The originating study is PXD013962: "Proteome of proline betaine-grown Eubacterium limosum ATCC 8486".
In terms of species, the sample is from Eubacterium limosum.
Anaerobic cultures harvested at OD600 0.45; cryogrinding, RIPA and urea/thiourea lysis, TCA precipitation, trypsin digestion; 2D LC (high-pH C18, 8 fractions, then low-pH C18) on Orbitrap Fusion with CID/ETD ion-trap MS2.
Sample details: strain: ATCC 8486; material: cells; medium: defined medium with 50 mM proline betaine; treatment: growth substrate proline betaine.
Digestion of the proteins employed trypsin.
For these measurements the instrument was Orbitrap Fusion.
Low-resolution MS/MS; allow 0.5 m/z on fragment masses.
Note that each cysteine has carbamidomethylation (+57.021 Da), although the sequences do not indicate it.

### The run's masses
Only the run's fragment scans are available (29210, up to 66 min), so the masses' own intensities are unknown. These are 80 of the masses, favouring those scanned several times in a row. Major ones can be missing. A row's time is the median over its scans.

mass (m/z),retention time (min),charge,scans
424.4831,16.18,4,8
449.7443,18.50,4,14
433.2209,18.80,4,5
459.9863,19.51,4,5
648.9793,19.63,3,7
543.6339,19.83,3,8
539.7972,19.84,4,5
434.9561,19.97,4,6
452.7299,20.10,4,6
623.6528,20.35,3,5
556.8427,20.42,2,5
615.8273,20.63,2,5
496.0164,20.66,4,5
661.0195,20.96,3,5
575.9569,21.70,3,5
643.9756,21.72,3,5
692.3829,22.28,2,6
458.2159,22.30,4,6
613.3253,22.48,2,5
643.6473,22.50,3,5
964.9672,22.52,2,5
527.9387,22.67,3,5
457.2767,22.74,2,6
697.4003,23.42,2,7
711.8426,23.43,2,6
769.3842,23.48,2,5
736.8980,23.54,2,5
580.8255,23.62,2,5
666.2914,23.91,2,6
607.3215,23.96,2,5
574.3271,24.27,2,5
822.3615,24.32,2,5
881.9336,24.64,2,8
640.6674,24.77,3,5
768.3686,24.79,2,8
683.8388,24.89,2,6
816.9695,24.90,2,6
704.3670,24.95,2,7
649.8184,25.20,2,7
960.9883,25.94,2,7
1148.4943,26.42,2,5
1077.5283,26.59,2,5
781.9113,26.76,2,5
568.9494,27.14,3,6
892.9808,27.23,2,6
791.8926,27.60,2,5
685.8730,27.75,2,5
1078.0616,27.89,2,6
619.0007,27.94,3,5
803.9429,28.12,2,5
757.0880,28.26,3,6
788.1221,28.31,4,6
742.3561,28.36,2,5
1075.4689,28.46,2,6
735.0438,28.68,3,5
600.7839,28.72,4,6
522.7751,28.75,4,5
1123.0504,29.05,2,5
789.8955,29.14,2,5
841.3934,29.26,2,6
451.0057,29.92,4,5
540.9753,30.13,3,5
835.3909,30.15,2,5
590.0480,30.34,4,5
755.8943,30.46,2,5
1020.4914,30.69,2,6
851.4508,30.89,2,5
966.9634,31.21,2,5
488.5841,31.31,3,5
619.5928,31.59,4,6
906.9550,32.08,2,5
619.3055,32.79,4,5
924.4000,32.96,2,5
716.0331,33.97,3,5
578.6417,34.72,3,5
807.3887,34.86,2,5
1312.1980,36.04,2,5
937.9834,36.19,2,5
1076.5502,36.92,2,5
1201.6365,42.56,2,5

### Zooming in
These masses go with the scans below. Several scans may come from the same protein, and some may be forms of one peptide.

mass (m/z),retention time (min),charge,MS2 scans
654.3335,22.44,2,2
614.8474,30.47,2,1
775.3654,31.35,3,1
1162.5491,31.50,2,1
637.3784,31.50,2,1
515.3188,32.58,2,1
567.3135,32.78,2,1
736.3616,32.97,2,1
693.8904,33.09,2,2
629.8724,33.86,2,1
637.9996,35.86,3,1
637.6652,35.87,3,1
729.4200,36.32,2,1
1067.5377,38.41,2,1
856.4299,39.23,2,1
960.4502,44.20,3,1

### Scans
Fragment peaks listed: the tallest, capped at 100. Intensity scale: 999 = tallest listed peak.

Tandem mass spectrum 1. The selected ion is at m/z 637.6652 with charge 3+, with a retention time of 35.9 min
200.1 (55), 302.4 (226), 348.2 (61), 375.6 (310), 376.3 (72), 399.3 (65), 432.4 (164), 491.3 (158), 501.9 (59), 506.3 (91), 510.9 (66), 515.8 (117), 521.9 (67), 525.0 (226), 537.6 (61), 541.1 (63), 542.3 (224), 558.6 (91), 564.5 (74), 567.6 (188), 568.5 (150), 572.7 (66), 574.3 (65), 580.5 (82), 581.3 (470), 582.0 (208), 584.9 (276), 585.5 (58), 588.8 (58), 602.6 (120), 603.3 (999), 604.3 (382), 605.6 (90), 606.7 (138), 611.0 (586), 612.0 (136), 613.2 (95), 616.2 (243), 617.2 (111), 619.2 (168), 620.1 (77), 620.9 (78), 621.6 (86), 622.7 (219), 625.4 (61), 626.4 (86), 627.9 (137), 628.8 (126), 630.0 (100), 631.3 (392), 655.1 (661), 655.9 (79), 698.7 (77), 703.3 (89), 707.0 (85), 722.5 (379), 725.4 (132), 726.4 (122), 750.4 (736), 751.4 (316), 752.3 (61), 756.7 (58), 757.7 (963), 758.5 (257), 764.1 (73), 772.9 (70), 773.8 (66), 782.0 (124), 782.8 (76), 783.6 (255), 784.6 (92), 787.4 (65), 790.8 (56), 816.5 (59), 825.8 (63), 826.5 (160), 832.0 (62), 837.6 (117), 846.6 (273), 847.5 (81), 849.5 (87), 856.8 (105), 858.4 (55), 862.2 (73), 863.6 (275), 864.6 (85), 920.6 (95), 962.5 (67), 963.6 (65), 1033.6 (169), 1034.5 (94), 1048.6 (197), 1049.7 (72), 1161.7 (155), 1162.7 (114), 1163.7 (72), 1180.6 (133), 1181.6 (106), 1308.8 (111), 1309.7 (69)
Explained peaks: [(506.3, "y4"), (603.3, "y5"), (302.4, "y5²⁺"), (750.4, "y6"), (375.6, "y6²⁺"), (863.6, "y7"), (432.4, "y7²⁺"), (962.5, "y8"), (856.8, "y15²⁺"), (920.6, "y16²⁺"), (200.1, "b2"), (616.2, "b6"), (1048.6, "b10"), (525.0, "b10²⁺"), (1161.7, "b11"), (581.3, "b11²⁺"), (1308.8, "b12"), (655.1, "b12²⁺"), (703.3, "b13²⁺"), (542.3, "b5-NH3"), (515.8, "b10-H2O²⁺"), (816.5, "b15-H2O²⁺"), (604.3, "y5+i"), (617.2, "b6+i"), (751.4, "y6+i"), (864.6, "y7+i"), (1049.7, "b10+i"), (1162.7, "b11+i"), (1309.7, "b12+i")]
Interpretation: AKFPDGEFGVIFPIMSR (confident, 99%)
Source protein: F420-0--gamma-glutamyl ligase (B2M23_04005, A0AAC9QS91)

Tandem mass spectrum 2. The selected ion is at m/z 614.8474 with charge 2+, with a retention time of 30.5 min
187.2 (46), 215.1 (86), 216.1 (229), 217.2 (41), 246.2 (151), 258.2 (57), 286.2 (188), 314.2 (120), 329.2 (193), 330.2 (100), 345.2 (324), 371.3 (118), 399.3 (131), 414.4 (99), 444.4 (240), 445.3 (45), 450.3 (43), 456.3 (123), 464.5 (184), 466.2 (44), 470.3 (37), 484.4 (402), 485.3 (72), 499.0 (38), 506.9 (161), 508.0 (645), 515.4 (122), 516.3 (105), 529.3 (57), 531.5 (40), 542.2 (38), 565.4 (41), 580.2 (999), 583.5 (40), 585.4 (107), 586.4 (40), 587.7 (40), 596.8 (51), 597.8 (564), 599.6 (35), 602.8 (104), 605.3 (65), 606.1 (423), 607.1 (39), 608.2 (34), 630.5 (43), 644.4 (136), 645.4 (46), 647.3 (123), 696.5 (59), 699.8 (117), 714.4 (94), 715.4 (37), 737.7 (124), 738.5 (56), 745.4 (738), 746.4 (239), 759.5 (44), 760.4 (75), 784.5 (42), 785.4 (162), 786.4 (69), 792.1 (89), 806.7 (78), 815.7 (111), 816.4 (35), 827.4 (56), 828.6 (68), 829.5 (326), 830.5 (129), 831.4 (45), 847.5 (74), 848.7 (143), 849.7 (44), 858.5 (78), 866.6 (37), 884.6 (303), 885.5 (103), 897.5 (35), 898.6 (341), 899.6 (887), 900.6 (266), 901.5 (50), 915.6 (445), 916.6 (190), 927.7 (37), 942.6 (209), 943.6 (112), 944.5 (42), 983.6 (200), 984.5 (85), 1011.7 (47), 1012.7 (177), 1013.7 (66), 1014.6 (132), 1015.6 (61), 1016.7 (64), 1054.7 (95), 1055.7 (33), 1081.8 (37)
Explained peaks: [(246.2, "y2"), (345.2, "y3"), (444.4, "y4"), (515.4, "y5"), (644.4, "y6"), (745.4, "y7"), (858.5, "y8"), (915.6, "y9"), (1014.6, "y10"), (508.0, "y10²⁺"), (215.1, "b2"), (314.2, "b3"), (371.3, "b4"), (484.4, "b5"), (585.4, "b6"), (714.4, "b7"), (785.4, "b8"), (884.6, "b9"), (983.6, "b10"), (1054.7, "b11"), (897.5, "y9-H2O"), (898.6, "y9-NH3"), (466.2, "b5-H2O"), (696.5, "b7-H2O"), (187.2, "a2"), (286.2, "a3"), (456.3, "a5"), (606.1, "precursor-H2O²⁺"), (445.3, "y4+i"), (485.3, "b5+i"), (586.4, "b6+i"), (645.4, "y6+i"), (715.4, "b7+i"), (746.4, "y7+i"), (786.4, "b8+i"), (885.5, "b9+i"), (916.6, "y9+i"), (984.5, "b10+i"), (1015.6, "y10+i"), (1055.7, "b11+i")]
Interpretation: DVVGITEAVVAR (confident, 99%)
Source protein: F420-0--gamma-glutamyl ligase (B2M23_04005, A0AAC9QS91)

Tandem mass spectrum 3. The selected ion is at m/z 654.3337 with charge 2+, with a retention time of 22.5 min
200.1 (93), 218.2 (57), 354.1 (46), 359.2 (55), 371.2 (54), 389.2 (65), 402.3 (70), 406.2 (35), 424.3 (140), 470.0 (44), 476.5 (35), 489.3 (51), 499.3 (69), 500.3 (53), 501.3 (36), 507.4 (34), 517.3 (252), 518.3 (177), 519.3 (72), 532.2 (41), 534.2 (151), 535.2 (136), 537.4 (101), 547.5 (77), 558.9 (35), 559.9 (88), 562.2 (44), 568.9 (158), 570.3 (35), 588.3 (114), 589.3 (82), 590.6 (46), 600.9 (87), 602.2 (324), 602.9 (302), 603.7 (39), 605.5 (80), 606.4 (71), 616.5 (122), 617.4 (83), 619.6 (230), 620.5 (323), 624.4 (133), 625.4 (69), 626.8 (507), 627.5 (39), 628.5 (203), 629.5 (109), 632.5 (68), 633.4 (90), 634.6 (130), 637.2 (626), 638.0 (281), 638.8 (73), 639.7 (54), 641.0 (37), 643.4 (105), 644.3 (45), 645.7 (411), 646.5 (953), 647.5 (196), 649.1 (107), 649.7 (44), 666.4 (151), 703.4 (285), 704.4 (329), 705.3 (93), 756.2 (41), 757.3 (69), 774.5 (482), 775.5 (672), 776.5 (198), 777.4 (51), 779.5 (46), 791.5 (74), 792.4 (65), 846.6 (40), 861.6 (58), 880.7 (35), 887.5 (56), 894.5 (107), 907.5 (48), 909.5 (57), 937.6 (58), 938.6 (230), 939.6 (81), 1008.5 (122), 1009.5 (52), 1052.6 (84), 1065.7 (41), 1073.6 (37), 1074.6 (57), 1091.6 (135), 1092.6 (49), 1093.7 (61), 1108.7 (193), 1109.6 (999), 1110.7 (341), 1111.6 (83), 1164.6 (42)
Explained peaks: [(218.2, "y2"), (402.3, "y4"), (517.3, "y5"), (616.5, "y6"), (703.4, "y7"), (774.5, "y8"), (937.6, "y9"), (1108.7, "y11"), (200.1, "b2"), (371.2, "b4"), (534.2, "b5"), (791.5, "b8"), (499.3, "y5-H2O"), (354.1, "b4-NH3"), (588.3, "b6-NH3"), (1073.6, "b11-NH3"), (645.7, "precursor-H2O²⁺")]
Interpretation: AQGNYASVDAIAK (confident, 99%)
Source protein: F420-0--gamma-glutamyl ligase (B2M23_04005, A0AAC9QS91)

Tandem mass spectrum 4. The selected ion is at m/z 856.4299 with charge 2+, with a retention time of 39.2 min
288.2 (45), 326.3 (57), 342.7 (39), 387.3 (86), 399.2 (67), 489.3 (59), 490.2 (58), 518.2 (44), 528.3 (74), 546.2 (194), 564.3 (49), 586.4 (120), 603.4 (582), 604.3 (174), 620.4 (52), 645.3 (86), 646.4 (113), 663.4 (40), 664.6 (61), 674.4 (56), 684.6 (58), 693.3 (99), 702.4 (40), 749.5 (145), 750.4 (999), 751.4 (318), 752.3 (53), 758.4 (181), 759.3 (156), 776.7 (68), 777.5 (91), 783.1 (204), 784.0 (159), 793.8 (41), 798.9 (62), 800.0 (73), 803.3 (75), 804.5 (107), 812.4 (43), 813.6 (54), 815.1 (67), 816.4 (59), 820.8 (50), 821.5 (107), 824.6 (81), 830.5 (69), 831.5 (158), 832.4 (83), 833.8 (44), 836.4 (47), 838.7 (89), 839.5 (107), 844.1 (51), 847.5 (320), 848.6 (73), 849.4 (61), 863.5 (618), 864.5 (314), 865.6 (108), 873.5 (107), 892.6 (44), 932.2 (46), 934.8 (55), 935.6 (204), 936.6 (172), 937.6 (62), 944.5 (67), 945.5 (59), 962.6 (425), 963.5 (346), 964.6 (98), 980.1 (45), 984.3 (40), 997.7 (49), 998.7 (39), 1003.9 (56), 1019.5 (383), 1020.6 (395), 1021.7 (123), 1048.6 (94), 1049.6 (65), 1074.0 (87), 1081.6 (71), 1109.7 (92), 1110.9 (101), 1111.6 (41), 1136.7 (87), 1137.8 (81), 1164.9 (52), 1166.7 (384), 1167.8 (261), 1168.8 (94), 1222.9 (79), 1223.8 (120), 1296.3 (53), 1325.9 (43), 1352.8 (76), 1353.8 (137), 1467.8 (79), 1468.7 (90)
Relative to scan 1, the neutral mass is about 199.13 Da lighter. Recurring here: scan 1's y5, y6, y7 and y8. Shifted by that mass: scan 1's b10 to 849.4 (b8 here), b12 to 1109.7 (b10 here).
Explained peaks: [(603.4, "y5"), (750.4, "y6"), (863.5, "y7"), (962.6, "y8"), (1019.5, "y9"), (1166.7, "y10"), (1352.8, "y12"), (1467.8, "y13"), (783.1, "y14²⁺"), (546.2, "b5"), (693.3, "b6"), (849.4, "b8"), (1109.7, "b10"), (489.3, "y4-NH3"), (586.4, "y5-NH3"), (399.2, "b4-H2O"), (528.3, "b5-H2O"), (831.5, "b8-H2O"), (518.2, "a5"), (1081.6, "a10"), (847.5, "precursor-H2O²⁺"), (604.3, "y5+i"), (751.4, "y6+i"), (832.4, "b8-H2O+i"), (864.5, "y7+i"), (1167.8, "y10+i"), (1468.7, "y13+i")]
Interpretation: FPDGEFGVIFPIMSR (confident, 99%)
Source protein: F420-0--gamma-glutamyl ligase (B2M23_04005, A0AAC9QS91)

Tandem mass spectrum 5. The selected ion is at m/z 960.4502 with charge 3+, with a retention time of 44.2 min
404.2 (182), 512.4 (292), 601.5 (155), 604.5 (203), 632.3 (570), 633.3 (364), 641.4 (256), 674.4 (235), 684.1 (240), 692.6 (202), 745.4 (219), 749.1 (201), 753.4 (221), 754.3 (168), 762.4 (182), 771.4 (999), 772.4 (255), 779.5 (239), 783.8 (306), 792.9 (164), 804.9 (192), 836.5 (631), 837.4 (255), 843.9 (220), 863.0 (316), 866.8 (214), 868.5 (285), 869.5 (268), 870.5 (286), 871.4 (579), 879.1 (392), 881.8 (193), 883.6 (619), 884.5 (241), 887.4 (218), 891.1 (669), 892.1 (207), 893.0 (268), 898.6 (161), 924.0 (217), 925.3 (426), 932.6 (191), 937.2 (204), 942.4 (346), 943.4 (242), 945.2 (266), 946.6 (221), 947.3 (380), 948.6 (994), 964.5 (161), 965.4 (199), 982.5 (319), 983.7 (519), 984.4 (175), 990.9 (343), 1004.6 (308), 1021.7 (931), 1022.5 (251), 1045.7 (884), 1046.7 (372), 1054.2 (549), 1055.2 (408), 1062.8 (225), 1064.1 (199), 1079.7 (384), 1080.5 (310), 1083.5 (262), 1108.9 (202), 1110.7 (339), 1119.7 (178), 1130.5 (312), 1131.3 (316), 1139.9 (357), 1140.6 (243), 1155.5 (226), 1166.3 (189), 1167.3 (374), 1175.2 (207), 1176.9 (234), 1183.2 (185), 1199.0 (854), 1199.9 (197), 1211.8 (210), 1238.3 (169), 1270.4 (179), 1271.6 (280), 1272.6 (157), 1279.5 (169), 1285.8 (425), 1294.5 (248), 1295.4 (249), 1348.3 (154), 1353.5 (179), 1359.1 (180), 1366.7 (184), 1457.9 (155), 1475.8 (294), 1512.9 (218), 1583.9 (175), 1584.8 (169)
Explained peaks: [(404.2, "y3"), (632.3, "y5"), (779.5, "y6"), (836.5, "y7"), (965.4, "y8"), (1079.7, "y9"), (604.5, "y10²⁺"), (1294.5, "y11"), (804.9, "y14²⁺"), (1004.6, "y18²⁺"), (1054.2, "y19²⁺"), (1110.7, "y20²⁺"), (601.5, "b6"), (771.4, "b8"), (870.5, "b9"), (692.6, "b14²⁺"), (1512.9, "b15"), (1583.9, "b16"), (1021.7, "b20²⁺"), (762.4, "y6-NH3"), (753.4, "b8-H2O"), (891.1, "b18-H2O²⁺"), (1285.8, "b25-H2O²⁺"), (772.4, "b8+i"), (837.4, "y7+i"), (1080.5, "y9+i"), (1584.8, "b16+i")]
Interpretation: EGDDLAGIVVDSVLEASQNEGFDLNDR with an M+2 precursor (likely, 75%); or EGDDLAGIVVDSVLEASQN[Deamidated]EGFDLNDR with an M+1 precursor (unlikely, 15%); or EGDDLAGIVVDSVLEASQ[Deamidated]NEGFDLNDR with an M+1 precursor (unlikely, 10%)
Source protein: F420-0--gamma-glutamyl ligase (B2M23_04005, A0AAC9QS91)

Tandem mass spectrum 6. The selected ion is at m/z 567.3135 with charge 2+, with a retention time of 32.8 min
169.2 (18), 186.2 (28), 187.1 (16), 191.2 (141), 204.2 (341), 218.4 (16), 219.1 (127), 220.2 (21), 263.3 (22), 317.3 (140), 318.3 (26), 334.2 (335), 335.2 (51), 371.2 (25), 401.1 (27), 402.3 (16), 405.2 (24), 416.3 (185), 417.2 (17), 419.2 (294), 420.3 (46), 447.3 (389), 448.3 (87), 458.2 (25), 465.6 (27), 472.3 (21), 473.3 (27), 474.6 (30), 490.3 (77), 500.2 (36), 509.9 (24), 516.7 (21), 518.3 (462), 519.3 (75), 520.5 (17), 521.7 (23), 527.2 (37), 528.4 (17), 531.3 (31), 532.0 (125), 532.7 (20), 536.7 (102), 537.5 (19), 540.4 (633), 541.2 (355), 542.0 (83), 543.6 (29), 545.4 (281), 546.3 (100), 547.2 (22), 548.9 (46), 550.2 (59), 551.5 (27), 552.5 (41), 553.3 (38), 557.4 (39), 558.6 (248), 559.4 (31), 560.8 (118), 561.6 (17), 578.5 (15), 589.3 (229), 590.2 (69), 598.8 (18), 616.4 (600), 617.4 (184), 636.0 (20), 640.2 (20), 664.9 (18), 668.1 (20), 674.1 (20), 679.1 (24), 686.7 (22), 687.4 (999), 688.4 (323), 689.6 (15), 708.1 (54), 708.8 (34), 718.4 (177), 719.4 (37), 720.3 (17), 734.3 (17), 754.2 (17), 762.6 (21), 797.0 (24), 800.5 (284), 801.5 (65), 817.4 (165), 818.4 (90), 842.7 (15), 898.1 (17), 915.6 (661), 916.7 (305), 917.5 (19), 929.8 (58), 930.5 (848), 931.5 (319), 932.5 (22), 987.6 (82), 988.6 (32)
Explained peaks: [(204.2, "y2"), (317.3, "y3"), (416.3, "y4"), (545.4, "y5"), (616.4, "y6"), (687.4, "y7"), (800.5, "y8"), (915.6, "y9"), (532.0, "y10²⁺"), (219.1, "b2"), (334.2, "b3"), (447.3, "b4"), (518.3, "b5"), (589.3, "b6"), (718.4, "b7"), (817.4, "b8"), (930.5, "b9"), (987.6, "b10"), (186.2, "y2-H2O"), (191.2, "a2"), (419.2, "a4"), (490.3, "a5"), (558.6, "precursor-H2O²⁺"), (417.2, "y4+i"), (448.3, "b4+i"), (519.3, "b5+i"), (546.3, "y5+i"), (590.2, "b6+i"), (617.4, "y6+i"), (688.4, "y7+i"), (719.4, "b7+i"), (801.5, "y8+i"), (818.4, "b8+i"), (916.7, "y9+i"), (931.5, "b9+i"), (988.6, "b10+i")]
Interpretation: AFDIAAEVLGK (confident, 99%)
Source protein: HicB-like antitoxin of toxin-antitoxin system domain-containing protein (B2M23_12690, A0AAC9QVF1)

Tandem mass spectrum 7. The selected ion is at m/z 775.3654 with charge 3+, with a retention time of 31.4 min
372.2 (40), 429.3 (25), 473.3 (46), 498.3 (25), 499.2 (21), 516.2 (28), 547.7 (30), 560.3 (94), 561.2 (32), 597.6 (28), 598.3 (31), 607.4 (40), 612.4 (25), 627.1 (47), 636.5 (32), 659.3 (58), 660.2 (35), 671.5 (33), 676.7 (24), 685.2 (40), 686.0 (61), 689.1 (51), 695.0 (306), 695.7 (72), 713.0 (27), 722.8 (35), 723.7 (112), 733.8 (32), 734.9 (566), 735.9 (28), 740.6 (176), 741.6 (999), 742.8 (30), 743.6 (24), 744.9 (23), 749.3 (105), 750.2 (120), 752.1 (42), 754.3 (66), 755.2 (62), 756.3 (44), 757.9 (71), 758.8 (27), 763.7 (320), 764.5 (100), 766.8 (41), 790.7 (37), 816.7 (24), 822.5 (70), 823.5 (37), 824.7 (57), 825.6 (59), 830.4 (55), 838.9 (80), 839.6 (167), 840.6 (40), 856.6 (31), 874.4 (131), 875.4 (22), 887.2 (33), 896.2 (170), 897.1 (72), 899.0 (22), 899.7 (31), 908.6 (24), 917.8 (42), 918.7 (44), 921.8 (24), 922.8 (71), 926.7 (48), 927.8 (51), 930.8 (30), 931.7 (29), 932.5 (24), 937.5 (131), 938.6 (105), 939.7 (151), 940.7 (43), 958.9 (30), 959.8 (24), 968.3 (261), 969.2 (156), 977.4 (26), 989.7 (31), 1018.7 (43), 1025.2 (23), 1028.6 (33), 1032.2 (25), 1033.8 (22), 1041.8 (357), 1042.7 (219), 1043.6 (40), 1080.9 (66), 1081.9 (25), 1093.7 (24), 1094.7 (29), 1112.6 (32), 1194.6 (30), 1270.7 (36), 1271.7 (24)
Explained peaks: [(473.3, "y3"), (560.3, "y4"), (659.3, "y5"), (822.5, "y6"), (937.5, "y7"), (1194.6, "y10"), (838.9, "y14²⁺"), (896.2, "y15²⁺"), (939.7, "y16²⁺"), (968.3, "y17²⁺"), (1041.8, "y18²⁺"), (561.2, "y4+i"), (823.5, "y6+i")]
Interpretation: ELFGSNPHTFTGVDYVSYYK (confident, 99%)
Source protein: F420-0--gamma-glutamyl ligase (B2M23_04005, A0AAC9QS91)

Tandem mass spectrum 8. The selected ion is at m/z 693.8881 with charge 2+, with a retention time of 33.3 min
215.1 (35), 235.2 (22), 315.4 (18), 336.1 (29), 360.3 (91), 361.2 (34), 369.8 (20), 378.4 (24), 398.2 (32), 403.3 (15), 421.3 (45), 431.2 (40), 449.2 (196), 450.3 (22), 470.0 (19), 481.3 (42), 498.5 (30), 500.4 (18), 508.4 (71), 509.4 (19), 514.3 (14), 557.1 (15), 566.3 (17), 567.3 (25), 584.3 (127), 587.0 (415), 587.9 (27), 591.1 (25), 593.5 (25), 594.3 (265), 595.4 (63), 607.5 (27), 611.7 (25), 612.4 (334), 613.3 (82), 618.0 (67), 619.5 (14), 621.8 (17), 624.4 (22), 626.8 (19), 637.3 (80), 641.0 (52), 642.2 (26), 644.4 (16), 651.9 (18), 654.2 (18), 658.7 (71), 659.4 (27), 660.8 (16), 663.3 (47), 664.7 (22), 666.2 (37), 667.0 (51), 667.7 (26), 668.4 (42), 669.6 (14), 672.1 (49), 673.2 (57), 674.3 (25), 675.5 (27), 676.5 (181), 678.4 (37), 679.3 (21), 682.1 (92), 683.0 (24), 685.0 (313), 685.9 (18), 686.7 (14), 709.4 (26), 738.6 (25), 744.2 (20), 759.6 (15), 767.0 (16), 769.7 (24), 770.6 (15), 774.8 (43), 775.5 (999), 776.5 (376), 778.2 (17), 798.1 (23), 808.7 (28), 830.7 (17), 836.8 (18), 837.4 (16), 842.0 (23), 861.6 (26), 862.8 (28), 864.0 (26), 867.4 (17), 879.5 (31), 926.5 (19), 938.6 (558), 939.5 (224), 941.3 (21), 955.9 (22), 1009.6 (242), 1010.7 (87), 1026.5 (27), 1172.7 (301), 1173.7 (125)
Explained peaks: [(508.4, "y4"), (607.5, "y5"), (678.4, "y6"), (775.5, "y7"), (938.6, "y8"), (1009.6, "y9"), (1172.7, "y10"), (587.0, "y10²⁺"), (637.3, "y11²⁺"), (215.1, "b2"), (378.4, "b3"), (449.2, "b4"), (612.4, "b5"), (709.4, "b6"), (879.5, "b8"), (1026.5, "b9"), (360.3, "b3-H2O"), (431.2, "b4-H2O"), (594.3, "b5-H2O"), (861.6, "b8-H2O"), (421.3, "a4"), (584.3, "a5"), (685.0, "precursor-H2O²⁺"), (450.3, "b4+i"), (509.4, "y4+i"), (613.3, "b5+i"), (776.5, "y7+i"), (939.5, "y8+i"), (1010.7, "y9+i"), (1173.7, "y10+i")]
Interpretation: LTYAYPAVFTLK (confident, 99%)
Source protein: HicB-like antitoxin of toxin-antitoxin system domain-containing protein (B2M23_12690, A0AAC9QVF1)

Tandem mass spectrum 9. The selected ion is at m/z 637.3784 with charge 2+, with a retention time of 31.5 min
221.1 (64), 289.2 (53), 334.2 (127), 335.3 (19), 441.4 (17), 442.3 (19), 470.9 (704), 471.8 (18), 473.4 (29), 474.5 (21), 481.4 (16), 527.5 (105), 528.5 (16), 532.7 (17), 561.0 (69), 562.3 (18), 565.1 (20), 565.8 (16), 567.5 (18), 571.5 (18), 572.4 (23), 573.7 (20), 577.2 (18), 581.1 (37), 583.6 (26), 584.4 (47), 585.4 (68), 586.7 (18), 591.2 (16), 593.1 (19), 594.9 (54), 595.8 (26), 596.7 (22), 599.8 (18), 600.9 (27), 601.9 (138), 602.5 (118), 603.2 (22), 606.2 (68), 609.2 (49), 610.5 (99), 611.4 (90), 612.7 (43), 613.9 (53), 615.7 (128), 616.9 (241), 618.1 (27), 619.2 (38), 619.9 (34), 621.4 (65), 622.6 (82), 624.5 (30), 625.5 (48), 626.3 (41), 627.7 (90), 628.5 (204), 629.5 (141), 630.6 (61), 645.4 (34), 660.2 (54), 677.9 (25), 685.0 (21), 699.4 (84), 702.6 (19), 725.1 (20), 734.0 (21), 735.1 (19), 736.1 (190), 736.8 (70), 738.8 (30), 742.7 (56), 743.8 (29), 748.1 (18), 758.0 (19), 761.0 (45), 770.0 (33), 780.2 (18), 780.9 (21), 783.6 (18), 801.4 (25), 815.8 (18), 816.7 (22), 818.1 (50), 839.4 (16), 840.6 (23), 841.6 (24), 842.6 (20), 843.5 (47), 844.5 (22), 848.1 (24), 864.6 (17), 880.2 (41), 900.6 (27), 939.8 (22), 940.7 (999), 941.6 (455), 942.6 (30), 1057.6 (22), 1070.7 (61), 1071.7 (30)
Explained peaks: [(473.4, "y5"), (572.4, "y6"), (629.5, "y7"), (940.7, "y10"), (470.9, "y10²⁺"), (527.5, "y11²⁺"), (221.1, "b2"), (334.2, "b3"), (645.4, "b6"), (900.6, "b9"), (1070.7, "b11"), (628.5, "precursor-H2O²⁺"), (630.6, "y7+i"), (941.6, "y10+i"), (1071.7, "b11+i")]
Interpretation: YGIPTLGVVAVGK (confident, 99%)
Source protein: Autoinducer 2 aldolase (B2M23_12995, A0AAC9QUV0)

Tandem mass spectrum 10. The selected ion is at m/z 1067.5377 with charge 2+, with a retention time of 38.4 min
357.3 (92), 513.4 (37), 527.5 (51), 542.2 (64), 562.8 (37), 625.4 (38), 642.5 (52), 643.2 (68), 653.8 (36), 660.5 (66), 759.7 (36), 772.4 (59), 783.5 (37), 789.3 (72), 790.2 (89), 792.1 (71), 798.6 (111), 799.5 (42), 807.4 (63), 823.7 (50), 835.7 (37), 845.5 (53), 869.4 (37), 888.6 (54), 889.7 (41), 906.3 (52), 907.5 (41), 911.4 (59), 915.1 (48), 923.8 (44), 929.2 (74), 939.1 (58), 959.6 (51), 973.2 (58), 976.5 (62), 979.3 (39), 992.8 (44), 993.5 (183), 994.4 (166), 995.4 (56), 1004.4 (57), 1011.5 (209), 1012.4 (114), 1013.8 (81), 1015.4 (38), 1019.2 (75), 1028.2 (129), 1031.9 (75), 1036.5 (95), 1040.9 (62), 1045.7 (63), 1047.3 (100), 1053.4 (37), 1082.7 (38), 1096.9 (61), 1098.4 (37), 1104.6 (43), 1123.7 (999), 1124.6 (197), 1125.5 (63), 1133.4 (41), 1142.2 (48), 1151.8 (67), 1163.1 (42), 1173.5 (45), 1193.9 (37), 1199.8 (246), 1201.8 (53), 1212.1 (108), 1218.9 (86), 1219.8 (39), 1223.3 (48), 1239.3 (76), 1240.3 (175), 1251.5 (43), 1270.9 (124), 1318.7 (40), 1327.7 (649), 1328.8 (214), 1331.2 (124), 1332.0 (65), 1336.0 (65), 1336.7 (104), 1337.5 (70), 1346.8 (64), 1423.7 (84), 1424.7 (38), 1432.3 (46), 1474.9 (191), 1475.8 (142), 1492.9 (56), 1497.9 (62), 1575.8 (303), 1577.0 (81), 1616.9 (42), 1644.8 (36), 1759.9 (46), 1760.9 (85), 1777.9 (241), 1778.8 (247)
Explained peaks: [(357.3, "y3"), (527.5, "y5"), (642.5, "y6"), (798.6, "y8"), (1123.7, "y11"), (1270.9, "y12"), (1327.7, "y13"), (1474.9, "y14"), (1575.8, "y15"), (959.6, "y18²⁺"), (660.5, "b6"), (807.4, "b7"), (1011.5, "b9"), (1336.7, "b12"), (1777.9, "b17"), (625.4, "y6-NH3"), (789.3, "b7-H2O"), (993.5, "b9-H2O"), (1318.7, "b12-H2O"), (1759.9, "b17-H2O"), (1760.9, "b17-NH3"), (799.5, "y8+i"), (1012.4, "b9+i"), (1124.6, "y11+i"), (1328.8, "y13+i"), (1475.8, "y14+i"), (1577.0, "y15+i"), (1778.8, "b17+i")]
Interpretation: SEDNITFGFPDLGVDGIPIK (confident, 99%)
Source protein: HicB-like antitoxin of toxin-antitoxin system domain-containing protein (B2M23_12690, A0AAC9QVF1)

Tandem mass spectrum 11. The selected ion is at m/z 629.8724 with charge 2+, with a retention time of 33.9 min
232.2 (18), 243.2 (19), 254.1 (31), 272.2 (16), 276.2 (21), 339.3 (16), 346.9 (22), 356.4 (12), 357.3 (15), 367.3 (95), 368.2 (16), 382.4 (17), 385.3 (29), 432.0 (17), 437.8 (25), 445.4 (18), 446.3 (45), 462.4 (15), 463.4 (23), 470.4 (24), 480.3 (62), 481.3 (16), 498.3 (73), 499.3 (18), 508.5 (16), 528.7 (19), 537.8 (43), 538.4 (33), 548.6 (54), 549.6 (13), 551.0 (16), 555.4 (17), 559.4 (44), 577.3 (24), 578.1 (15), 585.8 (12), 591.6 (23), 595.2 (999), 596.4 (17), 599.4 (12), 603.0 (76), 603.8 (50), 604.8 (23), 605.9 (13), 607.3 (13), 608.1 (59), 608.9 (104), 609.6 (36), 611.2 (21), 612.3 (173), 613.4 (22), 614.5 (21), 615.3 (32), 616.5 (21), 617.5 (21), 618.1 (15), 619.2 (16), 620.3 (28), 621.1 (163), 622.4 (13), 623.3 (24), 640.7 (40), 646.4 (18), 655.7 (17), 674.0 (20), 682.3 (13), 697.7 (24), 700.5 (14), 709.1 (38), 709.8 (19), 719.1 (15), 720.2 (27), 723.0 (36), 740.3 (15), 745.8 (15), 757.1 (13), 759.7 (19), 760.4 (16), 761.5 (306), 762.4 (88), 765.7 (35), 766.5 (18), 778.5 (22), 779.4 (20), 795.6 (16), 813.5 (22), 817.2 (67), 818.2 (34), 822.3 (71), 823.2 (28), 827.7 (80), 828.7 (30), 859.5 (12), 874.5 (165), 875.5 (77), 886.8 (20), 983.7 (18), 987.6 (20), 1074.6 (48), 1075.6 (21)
Explained peaks: [(446.3, "y4"), (538.4, "b5"), (595.2, "b6"), (813.5, "b8"), (577.3, "b6-H2O"), (621.1, "precursor-H2O²⁺"), (596.4, "b6+i")]
Interpretation: KVGPRGAFLTGR (possible, 45%)
Source protein: Trimethylamine methyltransferase family protein (B2M23_20075, A0AAC9W529), if the peptide is right

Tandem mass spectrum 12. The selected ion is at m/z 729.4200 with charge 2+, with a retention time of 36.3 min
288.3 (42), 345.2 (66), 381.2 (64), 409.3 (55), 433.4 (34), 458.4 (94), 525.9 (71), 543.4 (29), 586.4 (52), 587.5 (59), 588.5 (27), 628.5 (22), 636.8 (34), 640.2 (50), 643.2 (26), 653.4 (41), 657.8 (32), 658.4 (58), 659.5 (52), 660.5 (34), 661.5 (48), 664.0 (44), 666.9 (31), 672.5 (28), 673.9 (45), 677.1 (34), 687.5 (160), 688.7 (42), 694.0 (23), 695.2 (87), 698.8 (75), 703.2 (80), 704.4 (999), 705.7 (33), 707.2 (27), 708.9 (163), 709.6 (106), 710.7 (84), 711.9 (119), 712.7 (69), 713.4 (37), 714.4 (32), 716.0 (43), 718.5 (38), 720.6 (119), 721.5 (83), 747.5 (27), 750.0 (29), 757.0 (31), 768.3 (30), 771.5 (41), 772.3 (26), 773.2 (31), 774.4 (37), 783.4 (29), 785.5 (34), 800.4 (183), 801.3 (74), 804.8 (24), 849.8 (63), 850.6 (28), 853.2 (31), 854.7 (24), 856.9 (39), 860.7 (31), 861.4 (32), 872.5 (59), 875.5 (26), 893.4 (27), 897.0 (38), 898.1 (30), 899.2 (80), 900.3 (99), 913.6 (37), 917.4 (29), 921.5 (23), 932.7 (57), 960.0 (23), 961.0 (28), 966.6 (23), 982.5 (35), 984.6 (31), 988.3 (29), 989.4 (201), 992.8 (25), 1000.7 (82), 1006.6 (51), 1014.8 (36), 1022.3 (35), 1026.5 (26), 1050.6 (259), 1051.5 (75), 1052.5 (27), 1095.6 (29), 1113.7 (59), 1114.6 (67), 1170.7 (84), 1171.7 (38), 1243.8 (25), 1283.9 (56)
Explained peaks: [(288.3, "y2"), (345.2, "y3"), (458.4, "y4"), (586.4, "y5"), (687.5, "y6"), (800.4, "y7"), (913.6, "y8"), (1014.8, "y9"), (658.4, "b6"), (771.5, "b7"), (872.5, "b8"), (1000.7, "b9"), (1113.7, "b10"), (1170.7, "b11"), (1283.9, "b12"), (1095.6, "b10-H2O"), (720.6, "precursor-H2O²⁺"), (688.7, "y6+i"), (801.3, "y7+i"), (1171.7, "b11+i")]
Interpretation: SQVETILTQLGIR (confident, 99%)
Source protein: ABC transporter (B2M23_01200, A0AAC9QR64)

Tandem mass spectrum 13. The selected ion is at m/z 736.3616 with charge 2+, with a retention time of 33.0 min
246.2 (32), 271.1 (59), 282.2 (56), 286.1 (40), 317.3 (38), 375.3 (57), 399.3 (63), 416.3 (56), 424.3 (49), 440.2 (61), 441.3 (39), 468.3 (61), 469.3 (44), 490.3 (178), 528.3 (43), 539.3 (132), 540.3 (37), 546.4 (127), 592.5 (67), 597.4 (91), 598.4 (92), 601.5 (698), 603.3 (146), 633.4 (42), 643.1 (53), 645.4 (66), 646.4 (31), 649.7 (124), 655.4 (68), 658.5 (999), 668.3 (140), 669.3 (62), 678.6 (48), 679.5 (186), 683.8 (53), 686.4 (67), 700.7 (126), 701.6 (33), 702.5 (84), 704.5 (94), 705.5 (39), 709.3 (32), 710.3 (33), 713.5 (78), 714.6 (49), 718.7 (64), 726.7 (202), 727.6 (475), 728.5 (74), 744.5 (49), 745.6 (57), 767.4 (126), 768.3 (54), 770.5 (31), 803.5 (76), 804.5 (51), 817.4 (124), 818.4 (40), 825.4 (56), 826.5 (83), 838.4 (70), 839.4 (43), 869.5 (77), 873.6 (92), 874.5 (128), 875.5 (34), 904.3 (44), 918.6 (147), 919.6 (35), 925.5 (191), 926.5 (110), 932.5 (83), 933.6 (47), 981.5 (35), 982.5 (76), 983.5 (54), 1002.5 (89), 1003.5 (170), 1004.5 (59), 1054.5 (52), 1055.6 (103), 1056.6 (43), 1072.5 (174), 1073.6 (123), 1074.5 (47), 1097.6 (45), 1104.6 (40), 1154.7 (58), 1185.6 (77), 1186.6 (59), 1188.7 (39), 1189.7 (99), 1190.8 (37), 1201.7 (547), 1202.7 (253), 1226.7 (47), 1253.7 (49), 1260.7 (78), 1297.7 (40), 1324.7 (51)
Explained peaks: [(246.2, "y2"), (375.3, "y3"), (490.3, "y4"), (603.3, "y5"), (702.5, "y6"), (817.4, "y7"), (918.6, "y8"), (1104.6, "y9"), (1201.7, "y10"), (601.5, "y10²⁺"), (658.5, "y11²⁺"), (271.1, "b3"), (655.4, "b6"), (770.5, "b7"), (869.5, "b8"), (982.5, "b9"), (1097.6, "b10"), (1226.7, "b11"), (727.6, "precursor-H2O²⁺"), (818.4, "y7+i"), (919.6, "y8+i"), (983.5, "b9+i"), (1202.7, "y10+i")]
Interpretation: GVNPWTDVLDEAR (confident, 99%)
Source protein: F420-0--gamma-glutamyl ligase (B2M23_04005, A0AAC9QS91)

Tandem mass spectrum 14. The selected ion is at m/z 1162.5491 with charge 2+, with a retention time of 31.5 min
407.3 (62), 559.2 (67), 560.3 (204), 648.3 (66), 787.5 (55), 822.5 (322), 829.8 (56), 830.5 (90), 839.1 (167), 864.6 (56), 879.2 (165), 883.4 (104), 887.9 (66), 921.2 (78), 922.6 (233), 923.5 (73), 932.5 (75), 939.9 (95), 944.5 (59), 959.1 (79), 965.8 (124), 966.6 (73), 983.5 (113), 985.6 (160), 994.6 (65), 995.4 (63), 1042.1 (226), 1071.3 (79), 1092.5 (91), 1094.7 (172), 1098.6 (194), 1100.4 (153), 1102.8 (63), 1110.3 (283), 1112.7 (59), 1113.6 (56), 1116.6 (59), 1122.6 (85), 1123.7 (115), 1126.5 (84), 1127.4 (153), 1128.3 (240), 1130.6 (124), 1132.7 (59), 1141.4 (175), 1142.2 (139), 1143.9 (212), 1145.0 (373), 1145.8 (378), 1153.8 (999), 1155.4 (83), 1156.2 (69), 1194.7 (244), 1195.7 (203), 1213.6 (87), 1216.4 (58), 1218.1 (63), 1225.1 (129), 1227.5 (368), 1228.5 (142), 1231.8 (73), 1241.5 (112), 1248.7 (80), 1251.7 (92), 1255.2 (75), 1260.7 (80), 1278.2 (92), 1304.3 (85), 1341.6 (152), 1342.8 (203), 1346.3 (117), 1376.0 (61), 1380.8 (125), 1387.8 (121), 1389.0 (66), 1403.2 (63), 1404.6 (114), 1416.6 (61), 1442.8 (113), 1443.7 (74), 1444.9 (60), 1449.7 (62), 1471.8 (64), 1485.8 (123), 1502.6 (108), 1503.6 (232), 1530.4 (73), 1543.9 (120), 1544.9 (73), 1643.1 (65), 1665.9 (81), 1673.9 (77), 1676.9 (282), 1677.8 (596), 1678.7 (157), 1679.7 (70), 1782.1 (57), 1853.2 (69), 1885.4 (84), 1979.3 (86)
Same neutral mass as scan 7, in a different charge state and at about the same time. The peaks in common include that scan's y4, y6, y10 and y14²⁺.
Explained peaks: [(560.3, "y4"), (822.5, "y6"), (1194.7, "y10"), (1341.6, "y11"), (1442.8, "y12"), (1676.9, "y14"), (839.1, "y14²⁺"), (648.3, "b6"), (983.5, "b9"), (1130.6, "b10"), (1231.8, "b11"), (1387.8, "b13"), (1502.6, "b14"), (1665.9, "b15"), (864.6, "b8-H2O"), (1112.7, "b10-H2O"), (1213.6, "b11-H2O"), (1485.8, "b14-NH3"), (1153.8, "precursor-H2O²⁺"), (1195.7, "y10+i"), (1389.0, "b13+i"), (1443.7, "y12+i")]
Interpretation: ELFGSNPHTFTGVDYVSYYK (probable, 90%)
Source protein: F420-0--gamma-glutamyl ligase (B2M23_04005, A0AAC9QS91)

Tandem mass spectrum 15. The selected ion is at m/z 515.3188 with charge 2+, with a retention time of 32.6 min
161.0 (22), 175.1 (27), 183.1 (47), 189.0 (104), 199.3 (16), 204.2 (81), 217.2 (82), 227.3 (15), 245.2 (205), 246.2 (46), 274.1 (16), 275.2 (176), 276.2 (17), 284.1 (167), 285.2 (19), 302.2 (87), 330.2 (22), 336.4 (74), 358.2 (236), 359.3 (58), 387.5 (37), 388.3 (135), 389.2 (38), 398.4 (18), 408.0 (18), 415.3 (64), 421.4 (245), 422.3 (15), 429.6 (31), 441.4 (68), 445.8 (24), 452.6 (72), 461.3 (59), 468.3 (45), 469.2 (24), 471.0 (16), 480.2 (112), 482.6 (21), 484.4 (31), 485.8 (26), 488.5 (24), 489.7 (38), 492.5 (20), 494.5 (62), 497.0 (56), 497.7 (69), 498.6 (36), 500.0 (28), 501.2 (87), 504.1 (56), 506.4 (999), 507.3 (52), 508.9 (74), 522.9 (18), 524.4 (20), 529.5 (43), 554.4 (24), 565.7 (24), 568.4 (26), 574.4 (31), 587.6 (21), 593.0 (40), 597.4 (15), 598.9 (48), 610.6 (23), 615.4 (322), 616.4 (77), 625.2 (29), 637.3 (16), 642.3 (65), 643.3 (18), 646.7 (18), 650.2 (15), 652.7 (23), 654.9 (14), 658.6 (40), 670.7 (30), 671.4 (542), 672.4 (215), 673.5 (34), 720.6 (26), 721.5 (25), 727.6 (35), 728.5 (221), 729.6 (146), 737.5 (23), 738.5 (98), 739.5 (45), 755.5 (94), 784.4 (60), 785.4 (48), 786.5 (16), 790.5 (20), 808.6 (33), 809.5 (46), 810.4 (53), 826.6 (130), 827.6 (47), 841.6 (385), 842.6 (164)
Explained peaks: [(204.2, "y2"), (275.2, "y3"), (388.3, "y4"), (501.2, "y5"), (615.4, "y6"), (728.5, "y7"), (841.6, "y8"), (421.4, "y8²⁺"), (189.0, "b2"), (302.2, "b3"), (415.3, "b4"), (642.3, "b6"), (755.5, "b7"), (826.6, "b8"), (284.1, "b3-H2O"), (737.5, "b7-H2O"), (738.5, "b7-NH3"), (808.6, "b8-H2O"), (809.5, "b8-NH3"), (506.4, "precursor-H2O²⁺"), (389.2, "y4+i"), (616.4, "y6+i"), (643.3, "b6+i"), (739.5, "b7-NH3+i"), (827.6, "b8+i"), (842.6, "y8+i")]
Interpretation: STLLNLIAGK (confident, 99%)
Source protein: ABC transporter (B2M23_01200, A0AAC9QR64)

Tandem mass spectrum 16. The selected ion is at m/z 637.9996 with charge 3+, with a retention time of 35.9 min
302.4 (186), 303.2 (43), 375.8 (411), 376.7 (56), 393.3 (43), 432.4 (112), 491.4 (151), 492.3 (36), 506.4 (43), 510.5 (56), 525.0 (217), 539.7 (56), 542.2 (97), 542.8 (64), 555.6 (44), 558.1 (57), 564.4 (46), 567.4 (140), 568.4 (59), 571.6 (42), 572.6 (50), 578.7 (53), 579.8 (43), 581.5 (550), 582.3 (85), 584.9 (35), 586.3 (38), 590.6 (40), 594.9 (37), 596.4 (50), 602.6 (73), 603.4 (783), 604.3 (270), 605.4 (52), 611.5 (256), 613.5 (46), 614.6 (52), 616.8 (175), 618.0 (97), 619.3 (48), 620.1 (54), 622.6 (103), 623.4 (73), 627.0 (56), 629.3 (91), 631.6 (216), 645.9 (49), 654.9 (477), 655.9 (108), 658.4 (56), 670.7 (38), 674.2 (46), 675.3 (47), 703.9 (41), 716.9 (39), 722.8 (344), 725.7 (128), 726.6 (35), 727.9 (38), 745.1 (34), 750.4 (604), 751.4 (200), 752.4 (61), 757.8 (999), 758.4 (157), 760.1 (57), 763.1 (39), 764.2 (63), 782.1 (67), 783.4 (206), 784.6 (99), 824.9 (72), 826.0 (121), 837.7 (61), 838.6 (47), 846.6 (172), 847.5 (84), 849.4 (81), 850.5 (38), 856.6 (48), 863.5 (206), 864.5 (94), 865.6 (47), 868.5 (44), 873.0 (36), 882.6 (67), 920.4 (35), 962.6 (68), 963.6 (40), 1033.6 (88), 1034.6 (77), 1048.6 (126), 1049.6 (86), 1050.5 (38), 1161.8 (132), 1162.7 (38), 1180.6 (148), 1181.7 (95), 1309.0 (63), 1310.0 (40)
Explained peaks: [(393.3, "y3"), (506.4, "y4"), (603.4, "y5"), (302.4, "y5²⁺"), (750.4, "y6"), (375.8, "y6²⁺"), (863.5, "y7"), (432.4, "y7²⁺"), (962.6, "y8"), (510.5, "y9²⁺"), (856.6, "y15²⁺"), (1048.6, "b10"), (525.0, "b10²⁺"), (1161.8, "b11"), (581.5, "b11²⁺"), (654.9, "b12²⁺"), (760.1, "b14²⁺"), (604.3, "y5+i"), (751.4, "y6+i"), (864.5, "y7+i"), (963.6, "y8+i"), (1049.6, "b10+i"), (1162.7, "b11+i")]
Interpretation: AKFPDGEFGVIFPIMSR with an M+1 precursor (confident, 99%)
Source protein: F420-0--gamma-glutamyl ligase (B2M23_04005, A0AAC9QS91)

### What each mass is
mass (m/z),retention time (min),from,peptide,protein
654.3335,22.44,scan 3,AQGNYASVDAIAK,F420-0--gamma-glutamyl ligase (A0AAC9QS91)
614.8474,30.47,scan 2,DVVGITEAVVAR,F420-0--gamma-glutamyl ligase (A0AAC9QS91)
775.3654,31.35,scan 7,ELFGSNPHTFTGVDYVSYYK,F420-0--gamma-glutamyl ligase (A0AAC9QS91)
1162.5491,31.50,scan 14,ELFGSNPHTFTGVDYVSYYK,F420-0--gamma-glutamyl ligase (A0AAC9QS91)
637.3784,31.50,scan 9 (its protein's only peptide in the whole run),YGIPTLGVVAVGK,Autoinducer 2 aldolase (A0AAC9QUV0) (rests on one peptide)
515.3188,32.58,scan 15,STLLNLIAGK,ABC transporter (A0AAC9QR64)
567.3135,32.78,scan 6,AFDIAAEVLGK,HicB-like antitoxin of toxin-antitoxin system domain-containing protein (A0AAC9QVF1)
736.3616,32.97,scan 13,GVNPWTDVLDEAR,F420-0--gamma-glutamyl ligase (A0AAC9QS91)
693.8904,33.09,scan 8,LTYAYPAVFTLK,HicB-like antitoxin of toxin-antitoxin system domain-containing protein (A0AAC9QVF1)
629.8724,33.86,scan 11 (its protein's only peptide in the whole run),KVGPRGAFLTGR (only a guess),"Trimethylamine methyltransferase family protein (A0AAC9W529), if the peptide is right (rests on one peptide)"
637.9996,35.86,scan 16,AKFPDGEFGVIFPIMSR with an M+1 precursor,F420-0--gamma-glutamyl ligase (A0AAC9QS91)
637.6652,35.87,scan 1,AKFPDGEFGVIFPIMSR,F420-0--gamma-glutamyl ligase (A0AAC9QS91)
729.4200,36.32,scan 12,SQVETILTQLGIR,ABC transporter (A0AAC9QR64)
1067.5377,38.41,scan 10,SEDNITFGFPDLGVDGIPIK,HicB-like antitoxin of toxin-antitoxin system domain-containing protein (A0AAC9QVF1)
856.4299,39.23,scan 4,FPDGEFGVIFPIMSR,F420-0--gamma-glutamyl ligase (A0AAC9QS91)
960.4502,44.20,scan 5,EGDDLAGIVVDSVLEASQNEGFDLNDR with an M+2 precursor (uncertain),F420-0--gamma-glutamyl ligase (A0AAC9QS91)

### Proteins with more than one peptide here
- Scans 1, 2, 3, 4, 5, 7, 13, 14 and 16: 7 peptides of F420-0--gamma-glutamyl ligase (B2M23_04005, A0AAC9QS91). These scans cover residues 19-70, 74-90, 132-144 and 147-166 of its 397 residues.
- Scans 6, 8 and 10: 3 peptides of HicB-like antitoxin of toxin-antitoxin system domain-containing protein (B2M23_12690, A0AAC9QVF1). These scans cover residues 7-38 and 45-55 of its 92 residues.
- Scans 12 and 15: 2 peptides of ABC transporter (B2M23_01200, A0AAC9QR64). These scans cover residues 138-150 and 358-367 of its 632 residues.